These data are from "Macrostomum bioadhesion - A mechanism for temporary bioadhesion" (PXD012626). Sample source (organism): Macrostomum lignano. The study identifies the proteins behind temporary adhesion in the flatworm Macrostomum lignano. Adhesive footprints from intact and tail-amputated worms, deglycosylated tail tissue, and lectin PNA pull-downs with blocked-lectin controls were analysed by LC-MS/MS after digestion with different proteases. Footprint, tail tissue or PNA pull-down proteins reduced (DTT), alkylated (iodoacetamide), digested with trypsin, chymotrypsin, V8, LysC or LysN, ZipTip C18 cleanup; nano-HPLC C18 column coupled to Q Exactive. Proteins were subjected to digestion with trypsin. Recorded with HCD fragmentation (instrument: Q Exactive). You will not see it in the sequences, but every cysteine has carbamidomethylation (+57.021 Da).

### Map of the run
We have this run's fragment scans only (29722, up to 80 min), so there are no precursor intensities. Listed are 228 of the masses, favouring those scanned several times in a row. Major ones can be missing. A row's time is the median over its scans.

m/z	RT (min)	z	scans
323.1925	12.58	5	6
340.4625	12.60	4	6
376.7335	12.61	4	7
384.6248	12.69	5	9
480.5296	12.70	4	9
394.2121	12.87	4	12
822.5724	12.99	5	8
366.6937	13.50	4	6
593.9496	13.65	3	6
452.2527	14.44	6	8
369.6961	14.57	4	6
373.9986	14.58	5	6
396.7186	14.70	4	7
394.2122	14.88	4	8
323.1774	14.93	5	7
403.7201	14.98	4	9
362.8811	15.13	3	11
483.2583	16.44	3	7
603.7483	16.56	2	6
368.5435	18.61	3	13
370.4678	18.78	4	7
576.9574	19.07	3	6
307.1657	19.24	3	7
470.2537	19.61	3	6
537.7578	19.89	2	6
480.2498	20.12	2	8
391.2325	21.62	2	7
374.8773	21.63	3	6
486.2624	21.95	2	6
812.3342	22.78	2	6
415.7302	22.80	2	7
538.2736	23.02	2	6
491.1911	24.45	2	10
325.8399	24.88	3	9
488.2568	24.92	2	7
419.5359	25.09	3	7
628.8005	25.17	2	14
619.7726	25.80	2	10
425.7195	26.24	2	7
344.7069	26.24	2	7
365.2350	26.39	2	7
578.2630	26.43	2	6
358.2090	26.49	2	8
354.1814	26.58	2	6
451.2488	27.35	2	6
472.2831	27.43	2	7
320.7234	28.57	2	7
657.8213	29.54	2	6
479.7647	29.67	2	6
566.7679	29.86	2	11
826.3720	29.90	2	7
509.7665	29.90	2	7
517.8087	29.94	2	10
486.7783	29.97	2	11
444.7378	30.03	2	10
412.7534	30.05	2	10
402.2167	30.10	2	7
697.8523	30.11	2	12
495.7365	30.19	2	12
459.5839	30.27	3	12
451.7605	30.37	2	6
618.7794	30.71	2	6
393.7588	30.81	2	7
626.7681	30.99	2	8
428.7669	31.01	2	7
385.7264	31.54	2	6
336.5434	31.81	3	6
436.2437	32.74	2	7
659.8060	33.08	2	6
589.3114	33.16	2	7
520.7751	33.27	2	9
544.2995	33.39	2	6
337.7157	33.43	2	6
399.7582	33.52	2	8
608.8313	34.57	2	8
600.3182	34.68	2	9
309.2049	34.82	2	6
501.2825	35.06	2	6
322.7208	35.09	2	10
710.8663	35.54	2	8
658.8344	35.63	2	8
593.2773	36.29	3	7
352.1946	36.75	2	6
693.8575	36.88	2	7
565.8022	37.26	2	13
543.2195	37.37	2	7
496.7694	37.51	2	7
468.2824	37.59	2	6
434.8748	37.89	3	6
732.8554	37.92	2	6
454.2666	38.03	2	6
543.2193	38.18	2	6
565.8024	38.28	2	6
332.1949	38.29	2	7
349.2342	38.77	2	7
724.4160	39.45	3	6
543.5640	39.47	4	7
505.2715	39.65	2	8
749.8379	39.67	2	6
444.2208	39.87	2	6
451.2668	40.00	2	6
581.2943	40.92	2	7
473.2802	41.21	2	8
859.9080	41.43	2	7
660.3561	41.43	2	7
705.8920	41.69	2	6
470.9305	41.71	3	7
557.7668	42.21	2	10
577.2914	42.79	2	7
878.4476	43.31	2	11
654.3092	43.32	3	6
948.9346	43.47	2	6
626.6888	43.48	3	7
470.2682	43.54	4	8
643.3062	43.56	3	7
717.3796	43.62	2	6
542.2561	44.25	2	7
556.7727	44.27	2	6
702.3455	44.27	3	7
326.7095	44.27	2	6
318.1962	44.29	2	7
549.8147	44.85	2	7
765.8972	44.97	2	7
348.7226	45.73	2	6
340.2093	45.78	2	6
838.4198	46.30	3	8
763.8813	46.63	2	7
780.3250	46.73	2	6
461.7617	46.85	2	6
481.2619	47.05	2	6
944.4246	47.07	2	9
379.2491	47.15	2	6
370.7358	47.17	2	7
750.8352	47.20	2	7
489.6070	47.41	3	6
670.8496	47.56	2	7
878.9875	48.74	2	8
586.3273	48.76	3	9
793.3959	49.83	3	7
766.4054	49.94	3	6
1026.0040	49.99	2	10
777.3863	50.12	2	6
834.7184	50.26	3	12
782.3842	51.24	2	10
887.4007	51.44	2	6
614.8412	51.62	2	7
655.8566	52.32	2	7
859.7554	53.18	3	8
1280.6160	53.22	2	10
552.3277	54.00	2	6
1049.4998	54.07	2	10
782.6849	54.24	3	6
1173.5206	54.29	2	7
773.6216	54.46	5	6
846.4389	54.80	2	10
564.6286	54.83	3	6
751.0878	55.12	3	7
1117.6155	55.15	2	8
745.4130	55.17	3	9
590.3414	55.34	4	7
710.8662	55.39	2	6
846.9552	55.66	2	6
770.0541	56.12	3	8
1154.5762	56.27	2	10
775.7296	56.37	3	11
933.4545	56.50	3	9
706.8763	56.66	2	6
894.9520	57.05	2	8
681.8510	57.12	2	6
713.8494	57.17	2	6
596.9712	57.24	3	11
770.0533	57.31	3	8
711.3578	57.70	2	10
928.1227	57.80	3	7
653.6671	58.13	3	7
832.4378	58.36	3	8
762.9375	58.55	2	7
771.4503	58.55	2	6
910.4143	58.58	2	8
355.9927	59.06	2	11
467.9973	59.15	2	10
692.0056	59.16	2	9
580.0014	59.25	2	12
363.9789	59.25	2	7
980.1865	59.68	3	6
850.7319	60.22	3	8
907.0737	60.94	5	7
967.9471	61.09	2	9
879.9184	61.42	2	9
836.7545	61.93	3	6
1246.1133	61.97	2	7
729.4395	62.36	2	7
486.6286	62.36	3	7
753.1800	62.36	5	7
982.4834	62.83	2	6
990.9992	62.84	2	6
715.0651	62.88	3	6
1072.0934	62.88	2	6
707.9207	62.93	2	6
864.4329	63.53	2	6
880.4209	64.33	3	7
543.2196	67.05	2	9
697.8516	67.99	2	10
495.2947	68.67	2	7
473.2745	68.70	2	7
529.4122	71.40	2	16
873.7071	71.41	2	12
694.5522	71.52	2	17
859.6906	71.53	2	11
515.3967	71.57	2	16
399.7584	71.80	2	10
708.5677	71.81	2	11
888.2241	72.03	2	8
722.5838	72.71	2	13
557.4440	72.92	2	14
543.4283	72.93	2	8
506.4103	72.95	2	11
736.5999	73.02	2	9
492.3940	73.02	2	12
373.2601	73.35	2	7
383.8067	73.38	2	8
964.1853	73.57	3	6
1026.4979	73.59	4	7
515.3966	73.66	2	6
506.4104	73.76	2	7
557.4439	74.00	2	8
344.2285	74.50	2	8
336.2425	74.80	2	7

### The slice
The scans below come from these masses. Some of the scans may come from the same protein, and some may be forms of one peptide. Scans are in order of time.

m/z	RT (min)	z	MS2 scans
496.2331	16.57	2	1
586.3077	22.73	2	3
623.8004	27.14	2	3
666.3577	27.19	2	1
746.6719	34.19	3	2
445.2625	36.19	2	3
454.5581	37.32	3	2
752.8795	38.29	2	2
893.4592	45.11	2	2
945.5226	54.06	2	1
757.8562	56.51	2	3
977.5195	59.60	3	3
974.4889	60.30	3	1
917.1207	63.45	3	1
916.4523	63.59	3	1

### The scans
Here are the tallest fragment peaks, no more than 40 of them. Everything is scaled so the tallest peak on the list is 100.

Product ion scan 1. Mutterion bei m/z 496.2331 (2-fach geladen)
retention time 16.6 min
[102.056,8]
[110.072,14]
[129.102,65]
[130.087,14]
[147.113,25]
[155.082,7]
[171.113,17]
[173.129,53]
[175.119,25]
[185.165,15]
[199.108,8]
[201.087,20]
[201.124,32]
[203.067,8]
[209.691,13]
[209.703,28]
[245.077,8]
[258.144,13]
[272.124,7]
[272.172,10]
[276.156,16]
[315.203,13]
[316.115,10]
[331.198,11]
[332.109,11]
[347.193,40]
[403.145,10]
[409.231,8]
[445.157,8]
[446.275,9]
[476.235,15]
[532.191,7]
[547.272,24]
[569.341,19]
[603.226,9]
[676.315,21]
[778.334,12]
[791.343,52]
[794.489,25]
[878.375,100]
Top hit: ISDEAEAEK
Estimated probability: 99%
Protein: Major vault protein (A0A1I8JD39)
Identified fragments: y1 at 147.113, y2 at 276.156, y3 at 347.193, y4 at 476.235, y5 at 547.272, y6 at 676.315, y7 at 791.343, y8 at 878.375, b2 at 201.124, y1-H2O at 129.102, y1-NH3 at 130.087, y2-H2O at 258.144, a2 at 173.129, int(EA) at 201.087, int(SD) at 203.067, int(DE) at 245.077, int(AEA) at 272.124, int(DEA) at 316.115, int(SDE) at 332.109, int(SDEA) at 403.145, int(DEAE) at 445.157, immonium E at 102.056

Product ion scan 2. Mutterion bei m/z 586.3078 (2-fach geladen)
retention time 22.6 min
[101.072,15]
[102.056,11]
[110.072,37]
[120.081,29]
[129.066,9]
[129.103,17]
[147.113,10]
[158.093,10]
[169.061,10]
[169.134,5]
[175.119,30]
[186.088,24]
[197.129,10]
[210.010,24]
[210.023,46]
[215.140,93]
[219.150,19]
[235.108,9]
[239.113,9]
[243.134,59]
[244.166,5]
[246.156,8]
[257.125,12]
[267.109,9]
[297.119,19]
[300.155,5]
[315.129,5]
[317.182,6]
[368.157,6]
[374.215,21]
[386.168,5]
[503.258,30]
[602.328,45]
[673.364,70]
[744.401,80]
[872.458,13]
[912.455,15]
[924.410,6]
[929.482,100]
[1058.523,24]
Top hit: IEGQAAVEQAR
Estimated probability: 99%
Protein: Major vault protein (A0A1I8JD39)
Identified fragments: y1 at 175.119, y2 at 246.156, y3 at 374.215, y4 at 503.258, y5 at 602.328, y6 at 673.364, y7 at 744.401, y8 at 872.458, y9 at 929.482, y10 at 1058.523, b2 at 243.134, b3 at 300.155, y1-NH3 at 158.093, y9-NH3 at 912.455, a2 at 215.140, int(GQ) at 186.088, int(GQA) at 257.125, int(EGQ-H2O) at 297.119, int(EGQ) at 315.129, int(EGQA) at 386.168, immonium Q at 101.072, immonium E at 102.056

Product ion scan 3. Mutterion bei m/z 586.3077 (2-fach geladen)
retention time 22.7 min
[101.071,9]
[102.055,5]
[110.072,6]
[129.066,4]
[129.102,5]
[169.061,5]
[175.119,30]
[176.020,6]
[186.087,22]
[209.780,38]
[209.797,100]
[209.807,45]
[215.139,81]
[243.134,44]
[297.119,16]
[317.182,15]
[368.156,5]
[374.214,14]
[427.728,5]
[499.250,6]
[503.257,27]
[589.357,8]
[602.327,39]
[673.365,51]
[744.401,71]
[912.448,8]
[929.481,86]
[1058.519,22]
Same precursor as scan 2 and at about the same time. The peaks in common include scan 2's y1, y3, y4, y5, y6, y7, y9 and y10.
Top hit: IEGQAAVEQAR
Estimated probability: 99%
Protein: Major vault protein (A0A1I8JD39)
Identified fragments: y1 at 175.119, y3 at 374.214, y4 at 503.257, y5 at 602.327, y6 at 673.365, y7 at 744.401, y9 at 929.481, y10 at 1058.519, b2 at 243.134, b5 at 499.250, y8-H2O(2+) at 427.728, y9-NH3 at 912.448, a2 at 215.139, int(GQ) at 186.087, immonium Q at 101.071, immonium E at 102.055

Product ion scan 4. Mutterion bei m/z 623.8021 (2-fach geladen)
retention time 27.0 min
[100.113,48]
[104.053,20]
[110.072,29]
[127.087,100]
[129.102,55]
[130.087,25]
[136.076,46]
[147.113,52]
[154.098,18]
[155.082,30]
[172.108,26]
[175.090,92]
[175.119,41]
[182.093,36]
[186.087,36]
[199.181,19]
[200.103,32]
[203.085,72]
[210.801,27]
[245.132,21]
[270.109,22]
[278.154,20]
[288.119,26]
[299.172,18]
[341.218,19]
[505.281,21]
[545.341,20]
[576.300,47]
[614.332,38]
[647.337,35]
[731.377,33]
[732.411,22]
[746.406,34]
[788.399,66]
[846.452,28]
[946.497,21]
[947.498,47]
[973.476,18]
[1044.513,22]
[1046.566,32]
Top hit: AMANAGPEMQVK
Estimated probability: 99%
Protein: Major vault protein (A0A1I8JD39)
Identified fragments: y1 at 147.113, y4 at 505.281, y6 at 731.377, y7 at 788.399, y9 at 973.476, y10 at 1044.513, b2 at 203.085, y1-H2O at 129.102, y1-NH3 at 130.087, a2 at 175.090, immonium M at 104.053

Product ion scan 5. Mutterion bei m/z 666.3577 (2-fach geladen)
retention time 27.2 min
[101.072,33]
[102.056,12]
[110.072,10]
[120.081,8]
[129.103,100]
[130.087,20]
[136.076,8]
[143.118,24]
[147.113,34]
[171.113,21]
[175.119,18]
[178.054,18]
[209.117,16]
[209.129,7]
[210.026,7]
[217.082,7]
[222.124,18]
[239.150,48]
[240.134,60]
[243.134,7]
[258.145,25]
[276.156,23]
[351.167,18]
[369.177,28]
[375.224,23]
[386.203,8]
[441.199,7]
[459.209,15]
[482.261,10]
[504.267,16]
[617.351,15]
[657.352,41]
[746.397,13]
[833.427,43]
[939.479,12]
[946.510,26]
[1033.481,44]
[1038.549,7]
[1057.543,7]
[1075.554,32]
Top hit: QKELSEIEVEK
Estimated probability: 99%
Protein: Major vault protein (A0A1I8JD39)
Identified fragments: y1 at 147.113, y2 at 276.156, y3 at 375.224, y4 at 504.267, y5 at 617.351, y6 at 746.397, y7 at 833.427, y8 at 946.510, y9 at 1075.554, b3 at 386.203, y1-H2O at 129.103, y1-NH3 at 130.087, y2-H2O at 258.145, y9-H2O at 1057.543, b2-H2O at 239.150, b2-NH3 at 240.134, b3-NH3 at 369.177, b4-NH3 at 482.261, b8-H2O at 939.479, b9-H2O at 1038.549, a1 at 101.072, parent-H2O(2+) at 657.352, int(SE) at 217.082, int(EL) at 243.134, int(ELSE) at 459.209, immonium E at 102.056

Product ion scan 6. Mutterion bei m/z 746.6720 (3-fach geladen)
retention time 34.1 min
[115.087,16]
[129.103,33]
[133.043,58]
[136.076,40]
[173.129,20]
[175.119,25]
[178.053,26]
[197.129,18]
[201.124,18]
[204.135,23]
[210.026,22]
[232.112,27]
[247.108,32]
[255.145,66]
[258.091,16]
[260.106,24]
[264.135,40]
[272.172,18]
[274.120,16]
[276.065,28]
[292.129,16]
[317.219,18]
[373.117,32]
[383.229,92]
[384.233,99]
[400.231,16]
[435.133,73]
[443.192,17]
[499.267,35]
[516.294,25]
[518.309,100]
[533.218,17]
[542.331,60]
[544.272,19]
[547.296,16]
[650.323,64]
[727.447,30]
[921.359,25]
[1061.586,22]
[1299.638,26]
Top hit: QYCVICDPCDAEGKPQLGK
Estimated probability: 90%
Protein: Major vault protein (A0A1I8JD39)
Identified fragments: y2 at 204.135, y3 at 317.219, y5 at 542.331, y7 at 727.447, y12 at 1299.638, y12(2+) at 650.323, b2 at 292.129, y1-H2O at 129.103, b2-H2O at 274.120, b3-NH3 at 435.133, b4-H2O at 533.218, b7-H2O at 921.359, a2 at 264.135, int(CDP) at 373.117, immonium C(cam) at 133.043, immonium Y at 136.076

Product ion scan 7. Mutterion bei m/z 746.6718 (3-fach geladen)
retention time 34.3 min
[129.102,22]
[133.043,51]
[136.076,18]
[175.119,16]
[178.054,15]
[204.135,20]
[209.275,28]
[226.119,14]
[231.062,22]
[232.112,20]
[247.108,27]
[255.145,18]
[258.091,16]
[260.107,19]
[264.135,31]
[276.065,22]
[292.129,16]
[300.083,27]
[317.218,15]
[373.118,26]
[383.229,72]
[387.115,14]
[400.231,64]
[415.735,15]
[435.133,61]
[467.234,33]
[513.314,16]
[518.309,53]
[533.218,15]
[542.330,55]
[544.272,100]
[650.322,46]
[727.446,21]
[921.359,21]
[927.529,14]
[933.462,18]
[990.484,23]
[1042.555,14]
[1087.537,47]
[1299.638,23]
Same precursor as scan 6 and at about the same time. The peaks in common include that scan's b2, y2, y3, y5, y7, y12 and y12(2+).
Top hit: QYCVICDPCDAEGKPQLGK
Estimated probability: 90%
Protein: Major vault protein (A0A1I8JD39)
Identified fragments: y2 at 204.135, y3 at 317.218, y5 at 542.330, y7 at 727.446, y9 at 927.529, y10 at 1042.555, y12 at 1299.638, y12(2+) at 650.322, b2 at 292.129, y1-H2O at 129.102, b3-NH3 at 435.133, b4-H2O at 533.218, b7-H2O at 921.359, a2 at 264.135, int(CDP) at 373.118, immonium C(cam) at 133.043, immonium Y at 136.076

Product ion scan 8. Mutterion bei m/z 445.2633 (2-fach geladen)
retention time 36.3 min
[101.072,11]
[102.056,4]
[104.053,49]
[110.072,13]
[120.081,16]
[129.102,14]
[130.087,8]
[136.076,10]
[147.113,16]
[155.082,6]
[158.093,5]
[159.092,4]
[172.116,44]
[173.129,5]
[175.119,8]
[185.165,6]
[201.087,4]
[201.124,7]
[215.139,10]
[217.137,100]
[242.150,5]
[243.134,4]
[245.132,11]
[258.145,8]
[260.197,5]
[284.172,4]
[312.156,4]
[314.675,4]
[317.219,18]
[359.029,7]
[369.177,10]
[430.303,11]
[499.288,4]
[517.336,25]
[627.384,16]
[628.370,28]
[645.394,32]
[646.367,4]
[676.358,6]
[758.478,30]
Top hit: MLQSLGLK
Estimated probability: 99%
Protein: Major vault protein (A0A1I8JD39)
Identified fragments: y1 at 147.113, y2 at 260.197, y3 at 317.219, y4 at 430.303, y5 at 517.336, y6 at 645.394, y7 at 758.478, b2 at 245.132, y1-H2O at 129.102, y1-NH3 at 130.087, y6-H2O at 627.384, y6-NH3 at 628.370, a2 at 217.137, int(SL-CO) at 173.129, int(SL) at 201.124, int(LQ) at 242.150, int(SLG) at 258.145, immonium Q at 101.072, immonium M at 104.053

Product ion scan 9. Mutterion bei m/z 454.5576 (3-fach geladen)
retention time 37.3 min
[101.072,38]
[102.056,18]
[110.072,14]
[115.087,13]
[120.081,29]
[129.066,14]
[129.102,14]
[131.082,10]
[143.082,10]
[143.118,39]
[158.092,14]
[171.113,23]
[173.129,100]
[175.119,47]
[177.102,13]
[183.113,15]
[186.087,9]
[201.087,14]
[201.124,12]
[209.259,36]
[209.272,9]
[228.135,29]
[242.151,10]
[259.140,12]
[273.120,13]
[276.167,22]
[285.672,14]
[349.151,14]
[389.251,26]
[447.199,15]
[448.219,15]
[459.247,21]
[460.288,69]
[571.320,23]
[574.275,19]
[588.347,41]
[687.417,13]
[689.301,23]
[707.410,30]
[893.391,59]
Top hit: GAVAAVGFDDFHR
Estimated probability: 99%
Protein: Major vault protein (A0A1I8JD39)
Identified fragments: y1 at 175.119, y3 at 459.247, y4 at 574.275, y5 at 689.301, y7 at 893.391, y7(2+) at 447.199, b2 at 129.066, b3 at 228.135, y1-NH3 at 158.092, a2 at 101.072, int(AVA) at 242.151, immonium H at 110.072, immonium F at 120.081

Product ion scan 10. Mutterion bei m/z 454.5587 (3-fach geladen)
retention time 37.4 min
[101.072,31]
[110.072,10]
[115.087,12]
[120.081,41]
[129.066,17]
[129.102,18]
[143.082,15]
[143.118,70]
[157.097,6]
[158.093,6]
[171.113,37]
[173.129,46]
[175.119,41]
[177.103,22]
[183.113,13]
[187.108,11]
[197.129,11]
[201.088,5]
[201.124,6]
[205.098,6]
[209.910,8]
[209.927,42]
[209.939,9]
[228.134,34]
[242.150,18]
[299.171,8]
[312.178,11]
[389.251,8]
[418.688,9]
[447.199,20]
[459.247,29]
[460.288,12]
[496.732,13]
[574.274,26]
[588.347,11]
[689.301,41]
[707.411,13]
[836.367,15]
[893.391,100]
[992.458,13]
Same precursor as scan 9 and at about the same time. The peaks in common include scan 9's b2, b3, y1, y3, y4, y5, y7 and y7(2+).
Top hit: GAVAAVGFDDFHR
Estimated probability: 99%
Protein: Major vault protein (A0A1I8JD39)
Identified fragments: y1 at 175.119, y2 at 312.178, y3 at 459.247, y4 at 574.274, y5 at 689.301, y6 at 836.367, y6(2+) at 418.688, y7 at 893.391, y7(2+) at 447.199, y8 at 992.458, y8(2+) at 496.732, b2 at 129.066, b3 at 228.134, b4 at 299.171, y1-NH3 at 158.093, a2 at 101.072, int(AA-CO) at 115.087, int(VG-CO) at 129.102, int(AA) at 143.082, int(AV-CO) at 143.118, int(VG) at 157.097, int(AV) at 171.113, int(GF-CO) at 177.103, int(GF) at 205.098, int(AVA) at 242.150, immonium H at 110.072, immonium F at 120.081

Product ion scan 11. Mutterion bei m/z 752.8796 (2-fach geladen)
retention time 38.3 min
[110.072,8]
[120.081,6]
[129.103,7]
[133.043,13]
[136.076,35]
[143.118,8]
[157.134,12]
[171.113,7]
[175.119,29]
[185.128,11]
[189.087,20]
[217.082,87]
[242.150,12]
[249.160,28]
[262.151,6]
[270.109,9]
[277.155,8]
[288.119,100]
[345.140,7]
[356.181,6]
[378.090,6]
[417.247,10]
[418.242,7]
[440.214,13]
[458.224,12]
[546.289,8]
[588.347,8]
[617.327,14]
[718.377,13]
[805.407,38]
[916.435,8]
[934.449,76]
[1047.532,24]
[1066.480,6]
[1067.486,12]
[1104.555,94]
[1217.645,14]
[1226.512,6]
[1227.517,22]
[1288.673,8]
Top hit: SEALGIESTAELER
Estimated probability: 99%
Protein: Major vault protein (A0A1I8JD39)
Identified fragments: y1 at 175.119, y3 at 417.247, y4 at 546.289, y5 at 617.327, y6 at 718.377, y7 at 805.407, y8 at 934.449, y9 at 1047.532, y10 at 1104.555, y11 at 1217.645, y12 at 1288.673, b2 at 217.082, b3 at 288.119, b5 at 458.224, y8-H2O at 916.435, b3-H2O at 270.109, b5-H2O at 440.214, a2 at 189.087, int(LG-CO) at 143.118, int(AL-CO) at 157.134, int(LG) at 171.113, int(AL) at 185.128, int(ALG) at 242.150

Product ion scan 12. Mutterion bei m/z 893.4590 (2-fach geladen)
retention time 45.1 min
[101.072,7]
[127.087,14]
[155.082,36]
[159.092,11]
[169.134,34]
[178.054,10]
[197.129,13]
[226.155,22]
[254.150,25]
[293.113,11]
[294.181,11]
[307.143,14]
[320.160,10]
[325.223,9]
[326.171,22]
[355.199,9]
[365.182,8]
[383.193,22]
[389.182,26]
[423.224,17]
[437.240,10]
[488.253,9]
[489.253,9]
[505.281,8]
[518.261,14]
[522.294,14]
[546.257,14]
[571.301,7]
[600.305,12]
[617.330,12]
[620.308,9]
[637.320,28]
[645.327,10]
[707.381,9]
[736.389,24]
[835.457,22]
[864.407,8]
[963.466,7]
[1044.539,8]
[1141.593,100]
Top hit: GPVEYVPPVEVDVVCK
Estimated probability: 99%
Protein: Major vault protein (A0A1I8JD39)
Identified fragments: y2 at 307.143, y4 at 505.281, y5 at 620.308, y9 at 1044.539, y10 at 1141.593, y10(2+) at 571.301, b2 at 155.082, b3 at 254.150, b4 at 383.193, b5 at 546.257, b6 at 645.327, y3-NH3 at 389.182, y4-NH3 at 488.253, b4-H2O at 365.182, a2 at 127.087, a3 at 226.155, a4 at 355.199, a5 at 518.261, a6 at 617.330, int(PV-CO) at 169.134, int(PV) at 197.129, int(EY) at 293.113, int(VPP) at 294.181, int(PVE) at 326.171, int(PPVE) at 423.224, int(PPVEV) at 522.294, int(PPVEVD) at 637.320

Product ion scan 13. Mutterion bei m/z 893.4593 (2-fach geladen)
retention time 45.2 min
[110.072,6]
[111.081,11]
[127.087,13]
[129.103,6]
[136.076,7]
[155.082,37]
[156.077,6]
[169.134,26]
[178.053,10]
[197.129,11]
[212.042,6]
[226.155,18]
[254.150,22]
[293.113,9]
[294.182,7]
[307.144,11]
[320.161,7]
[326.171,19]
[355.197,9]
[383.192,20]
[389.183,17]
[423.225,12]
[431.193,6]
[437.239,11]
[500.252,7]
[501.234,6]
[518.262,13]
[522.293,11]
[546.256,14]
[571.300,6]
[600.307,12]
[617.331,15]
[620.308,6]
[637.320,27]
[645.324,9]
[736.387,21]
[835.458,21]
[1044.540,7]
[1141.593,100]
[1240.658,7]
The same precursor as scan 12 and at about the same time. The peaks in common include scan 12's b4, b5, b6, y2, y5, y9, y10 and y10(2+).
Top hit: GPVEYVPPVEVDVVCK
Estimated probability: 99%
Protein: Major vault protein (A0A1I8JD39)
Identified fragments: y2 at 307.144, y5 at 620.308, y9 at 1044.540, y10 at 1141.593, y10(2+) at 571.300, y11 at 1240.658, b2 at 155.082, b3 at 254.150, b4 at 383.192, b5 at 546.256, b6 at 645.324, y1-H2O at 129.103, y3-NH3 at 389.183, a2 at 127.087, a3 at 226.155, a4 at 355.197, a5 at 518.262, a6 at 617.331, int(PV-CO) at 169.134, int(PV) at 197.129, int(EY) at 293.113, int(VPP) at 294.182, int(PVE) at 326.171, int(PPVE) at 423.225, int(PPVEV) at 522.293, int(PPVEVD) at 637.320, immonium Y at 136.076

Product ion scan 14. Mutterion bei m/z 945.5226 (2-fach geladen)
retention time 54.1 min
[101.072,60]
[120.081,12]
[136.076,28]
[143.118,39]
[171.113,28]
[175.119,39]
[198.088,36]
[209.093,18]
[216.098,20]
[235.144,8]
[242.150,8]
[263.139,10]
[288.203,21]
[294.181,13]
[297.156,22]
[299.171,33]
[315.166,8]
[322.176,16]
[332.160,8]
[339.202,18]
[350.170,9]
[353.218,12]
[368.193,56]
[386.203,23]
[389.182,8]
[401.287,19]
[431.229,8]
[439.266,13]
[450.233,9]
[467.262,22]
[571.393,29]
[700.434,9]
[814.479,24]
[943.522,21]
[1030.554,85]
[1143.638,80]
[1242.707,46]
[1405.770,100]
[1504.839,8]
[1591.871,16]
Top hit: GIQSVYVLSENEGLILR
Estimated probability: 99%
Protein: Major vault protein (A0A1I8JD39)
Identified fragments: y1 at 175.119, y2 at 288.203, y3 at 401.287, y5 at 571.393, y6 at 700.434, y7 at 814.479, y8 at 943.522, y9 at 1030.554, y10 at 1143.638, y11 at 1242.707, y12 at 1405.770, y13 at 1504.839, y14 at 1591.871, b2 at 171.113, b3 at 299.171, b4 at 386.203, b4-H2O at 368.193, b5-H2O at 467.262, a2 at 143.118, int(QS-H2O) at 198.088, int(QS) at 216.098, int(VY-CO) at 235.144, int(IQ) at 242.150, int(VY) at 263.139, int(QSV-H2O) at 297.156, int(QSV) at 315.166, int(SVY-H2O) at 332.160, int(SVY) at 350.170, immonium Q at 101.072, immonium Y at 136.076

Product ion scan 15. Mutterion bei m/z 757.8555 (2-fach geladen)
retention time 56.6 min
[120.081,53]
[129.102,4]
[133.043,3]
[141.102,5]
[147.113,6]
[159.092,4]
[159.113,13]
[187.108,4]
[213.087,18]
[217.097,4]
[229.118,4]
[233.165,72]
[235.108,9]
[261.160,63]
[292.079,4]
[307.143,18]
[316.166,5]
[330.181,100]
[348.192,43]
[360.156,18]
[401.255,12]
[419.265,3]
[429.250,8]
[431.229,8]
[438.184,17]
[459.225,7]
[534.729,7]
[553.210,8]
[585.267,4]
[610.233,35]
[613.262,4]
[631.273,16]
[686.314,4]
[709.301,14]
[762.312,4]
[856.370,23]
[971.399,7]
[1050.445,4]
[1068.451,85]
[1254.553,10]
Top hit: LFSVPDFVGDMCK
Estimated probability: 99%
Protein: Major vault protein (A0A1I8JD39)
Identified fragments: y1 at 147.113, y2 at 307.143, y3 at 438.184, y4 at 553.210, y5 at 610.233, y6 at 709.301, y7 at 856.370, y8 at 971.399, y9 at 1068.451, y9(2+) at 534.729, y11 at 1254.553, b2 at 261.160, b3 at 348.192, y1-H2O at 129.102, y9-H2O at 1050.445, b3-H2O at 330.181, b4-H2O at 429.250, a2 at 233.165, int(SV-CO) at 159.113, int(SV) at 187.108, int(PD) at 213.087, int(FS-H2O) at 217.097, int(FS) at 235.108, int(MC) at 292.079, int(PDF) at 360.156, int(FSVP) at 431.229, int(VPDF) at 459.225, int(PDFVGD) at 631.273, immonium F at 120.081, immonium C(cam) at 133.043

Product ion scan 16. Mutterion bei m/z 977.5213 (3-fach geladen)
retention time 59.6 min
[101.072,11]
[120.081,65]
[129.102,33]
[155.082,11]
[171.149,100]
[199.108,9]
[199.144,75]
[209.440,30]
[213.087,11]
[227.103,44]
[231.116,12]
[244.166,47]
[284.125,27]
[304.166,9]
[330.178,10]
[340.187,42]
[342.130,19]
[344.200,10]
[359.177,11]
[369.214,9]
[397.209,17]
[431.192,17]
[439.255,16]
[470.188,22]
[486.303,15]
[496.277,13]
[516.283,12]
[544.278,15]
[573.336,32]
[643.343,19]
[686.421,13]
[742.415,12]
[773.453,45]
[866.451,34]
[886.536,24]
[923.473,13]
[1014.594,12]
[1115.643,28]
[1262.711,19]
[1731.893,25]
Top hit: VVFGPELVMLNPDEQFTQLSLSGGKPK
Estimated probability: 99%
Protein: Major vault protein (A0A1I8JD39)
Identified fragments: y2 at 244.166, y5 at 486.303, y6 at 573.336, y7 at 686.421, y8 at 773.453, y9 at 886.536, y10 at 1014.594, y11 at 1115.643, y12 at 1262.711, y16 at 1731.893, y16(2+) at 866.451, y17(2+) at 923.473, b2 at 199.144, b7 at 742.415, y1-H2O at 129.102, a2 at 171.149, int(GP) at 155.082, int(PE-CO) at 199.108, int(PD) at 213.087, int(PE) at 227.103, int(VM) at 231.116, int(GPE) at 284.125, int(VFG) at 304.166, int(SGGK) at 330.178, int(PEL) at 340.187, int(PDE) at 342.130, int(LVM) at 344.200, int(MLN) at 359.177, int(GPEL) at 397.209, int(FGPE) at 431.192, int(PELV) at 439.255, int(PDEQ) at 470.188, immonium Q at 101.072, immonium F at 120.081

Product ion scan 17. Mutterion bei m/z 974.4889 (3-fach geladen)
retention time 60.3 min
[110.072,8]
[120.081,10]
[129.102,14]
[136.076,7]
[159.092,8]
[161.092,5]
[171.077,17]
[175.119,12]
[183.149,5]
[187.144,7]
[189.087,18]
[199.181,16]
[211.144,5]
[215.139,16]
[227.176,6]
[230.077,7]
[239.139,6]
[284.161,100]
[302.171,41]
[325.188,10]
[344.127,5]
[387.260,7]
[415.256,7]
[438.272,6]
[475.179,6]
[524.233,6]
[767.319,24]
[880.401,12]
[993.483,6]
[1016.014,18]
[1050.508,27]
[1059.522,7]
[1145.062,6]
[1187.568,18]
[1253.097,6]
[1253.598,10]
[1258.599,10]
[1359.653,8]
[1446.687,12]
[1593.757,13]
Top hit: STLITDGNSPINLFSTAHGLIGGEMMSR via the M+2 peak
Estimated probability: 99%
Protein: Major vault protein (A0A1I8JD39)
Identified fragments: y1 at 175.119, y4 at 524.233, y7 at 767.319, y8 at 880.401, y9 at 993.483, y10 at 1050.508, y11 at 1187.568, y12 at 1258.599, y13 at 1359.653, y14 at 1446.687, y15 at 1593.757, y19(2+) at 1016.014, y20(2+) at 1059.522, y22(2+) at 1145.062, y24(2+) at 1253.097, b2 at 189.087, b3 at 302.171, b4 at 415.256, b2-H2O at 171.077, b3-H2O at 284.161, a2 at 161.092, a4 at 387.260, int(PI-CO) at 183.149, int(TL-CO) at 187.144, int(LI-CO) at 199.181, int(PI) at 211.144, int(TL) at 215.139, int(LI) at 227.176, int(PIN) at 325.188, int(PINL) at 438.272, immonium H at 110.072, immonium F at 120.081, y24(2+) 13C at 1253.598

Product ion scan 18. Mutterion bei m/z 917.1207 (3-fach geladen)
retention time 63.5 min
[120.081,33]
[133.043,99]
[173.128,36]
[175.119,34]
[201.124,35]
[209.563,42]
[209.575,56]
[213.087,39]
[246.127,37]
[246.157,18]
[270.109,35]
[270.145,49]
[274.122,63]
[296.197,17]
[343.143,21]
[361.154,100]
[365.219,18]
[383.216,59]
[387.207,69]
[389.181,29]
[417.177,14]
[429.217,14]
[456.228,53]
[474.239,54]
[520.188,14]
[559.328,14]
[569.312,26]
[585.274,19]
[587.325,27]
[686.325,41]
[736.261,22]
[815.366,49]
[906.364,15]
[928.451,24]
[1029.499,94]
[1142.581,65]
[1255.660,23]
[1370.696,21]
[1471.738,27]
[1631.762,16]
Top hit: SLCLLLGPDFCTDIITLETSDHAR via the M+2 peak
Estimated probability: 99%
Protein: Major vault protein (A0A1I8JD39)
Identified fragments: y1 at 175.119, y2 at 246.157, y3 at 383.216, y5 at 585.274, y6 at 686.325, y7 at 815.366, y8 at 928.451, y9 at 1029.499, y10 at 1142.581, y11 at 1255.660, y12 at 1370.696, y13 at 1471.738, y14 at 1631.762, b2 at 201.124, b3 at 361.154, b4 at 474.239, b5 at 587.325, b3-H2O at 343.143, b4-H2O at 456.228, b5-H2O at 569.312, a2 at 173.128, a5 at 559.328, int(PD) at 213.087, int(LC-CO) at 246.127, int(GPD) at 270.109, int(LC) at 274.122, int(LCL) at 387.207, int(GPDF) at 417.177, int(PDFC) at 520.188, int(PDFCTD) at 736.261, immonium F at 120.081, immonium C(cam) at 133.043

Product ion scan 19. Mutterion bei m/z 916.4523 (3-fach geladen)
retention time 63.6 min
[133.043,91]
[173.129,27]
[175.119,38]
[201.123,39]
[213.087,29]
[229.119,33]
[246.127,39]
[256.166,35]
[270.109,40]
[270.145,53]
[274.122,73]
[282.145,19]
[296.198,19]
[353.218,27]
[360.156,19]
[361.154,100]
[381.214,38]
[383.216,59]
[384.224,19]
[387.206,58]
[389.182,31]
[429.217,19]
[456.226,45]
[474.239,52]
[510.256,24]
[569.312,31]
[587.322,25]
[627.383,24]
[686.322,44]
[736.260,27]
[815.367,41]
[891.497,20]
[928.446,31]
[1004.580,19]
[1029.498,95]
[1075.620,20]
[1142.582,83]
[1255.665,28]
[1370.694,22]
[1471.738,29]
Top hit: SLCLLLGPDFCTDIITLETSDHAR
Estimated probability: 99%
Protein: Major vault protein (A0A1I8JD39)
Identified fragments: y1 at 175.119, y3 at 383.216, y6 at 686.322, y7 at 815.367, y8 at 928.446, y9 at 1029.498, y10 at 1142.582, y11 at 1255.665, y12 at 1370.694, y13 at 1471.738, b2 at 201.123, b3 at 361.154, b4 at 474.239, b5 at 587.322, b4-H2O at 456.226, b5-H2O at 569.312, a2 at 173.129, int(PD) at 213.087, int(DI) at 229.119, int(LC-CO) at 246.127, int(GPD) at 270.109, int(LC) at 274.122, int(PDF) at 360.156, int(LCL) at 387.206, int(PDFCTD) at 736.260, immonium C(cam) at 133.043

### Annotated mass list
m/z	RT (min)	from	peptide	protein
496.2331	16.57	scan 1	ISDEAEAEK	Major vault protein (A0A1I8JD39)
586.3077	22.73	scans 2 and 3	IEGQAAVEQAR	Major vault protein (A0A1I8JD39)
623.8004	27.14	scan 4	AMANAGPEMQVK	Major vault protein (A0A1I8JD39)
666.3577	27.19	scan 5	QKELSEIEVEK	Major vault protein (A0A1I8JD39)
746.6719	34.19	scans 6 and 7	QYCVICDPCDAEGKPQLGK	Major vault protein (A0A1I8JD39)
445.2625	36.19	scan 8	MLQSLGLK	Major vault protein (A0A1I8JD39)
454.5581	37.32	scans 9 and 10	GAVAAVGFDDFHR	Major vault protein (A0A1I8JD39)
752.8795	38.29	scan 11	SEALGIESTAELER	Major vault protein (A0A1I8JD39)
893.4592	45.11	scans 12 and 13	GPVEYVPPVEVDVVCK	Major vault protein (A0A1I8JD39)
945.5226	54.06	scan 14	GIQSVYVLSENEGLILR	Major vault protein (A0A1I8JD39)
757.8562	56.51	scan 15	LFSVPDFVGDMCK	Major vault protein (A0A1I8JD39)
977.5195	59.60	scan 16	VVFGPELVMLNPDEQFTQLSLSGGKPK	Major vault protein (A0A1I8JD39)
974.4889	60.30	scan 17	STLITDGNSPINLFSTAHGLIGGEMMSR via the M+2 peak	Major vault protein (A0A1I8JD39)
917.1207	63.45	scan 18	SLCLLLGPDFCTDIITLETSDHAR via the M+2 peak	Major vault protein (A0A1I8JD39)
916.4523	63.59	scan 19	SLCLLLGPDFCTDIITLETSDHAR	Major vault protein (A0A1I8JD39)

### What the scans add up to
- Scans 1, 2, 3, 4, 5, 6, 7, 8, 9, 10, 11, 12, 13, 14, 15, 16, 17, 18 and 19: 14 peptides of Major vault protein (A0A1I8JD39). These scans cover residues 287-305, 326-342, 365-380, 482-508, 515-538, 564-576, 584-596, 686-694, 728-738, 741-754, 777-787 and 802-849 of its 861 residues.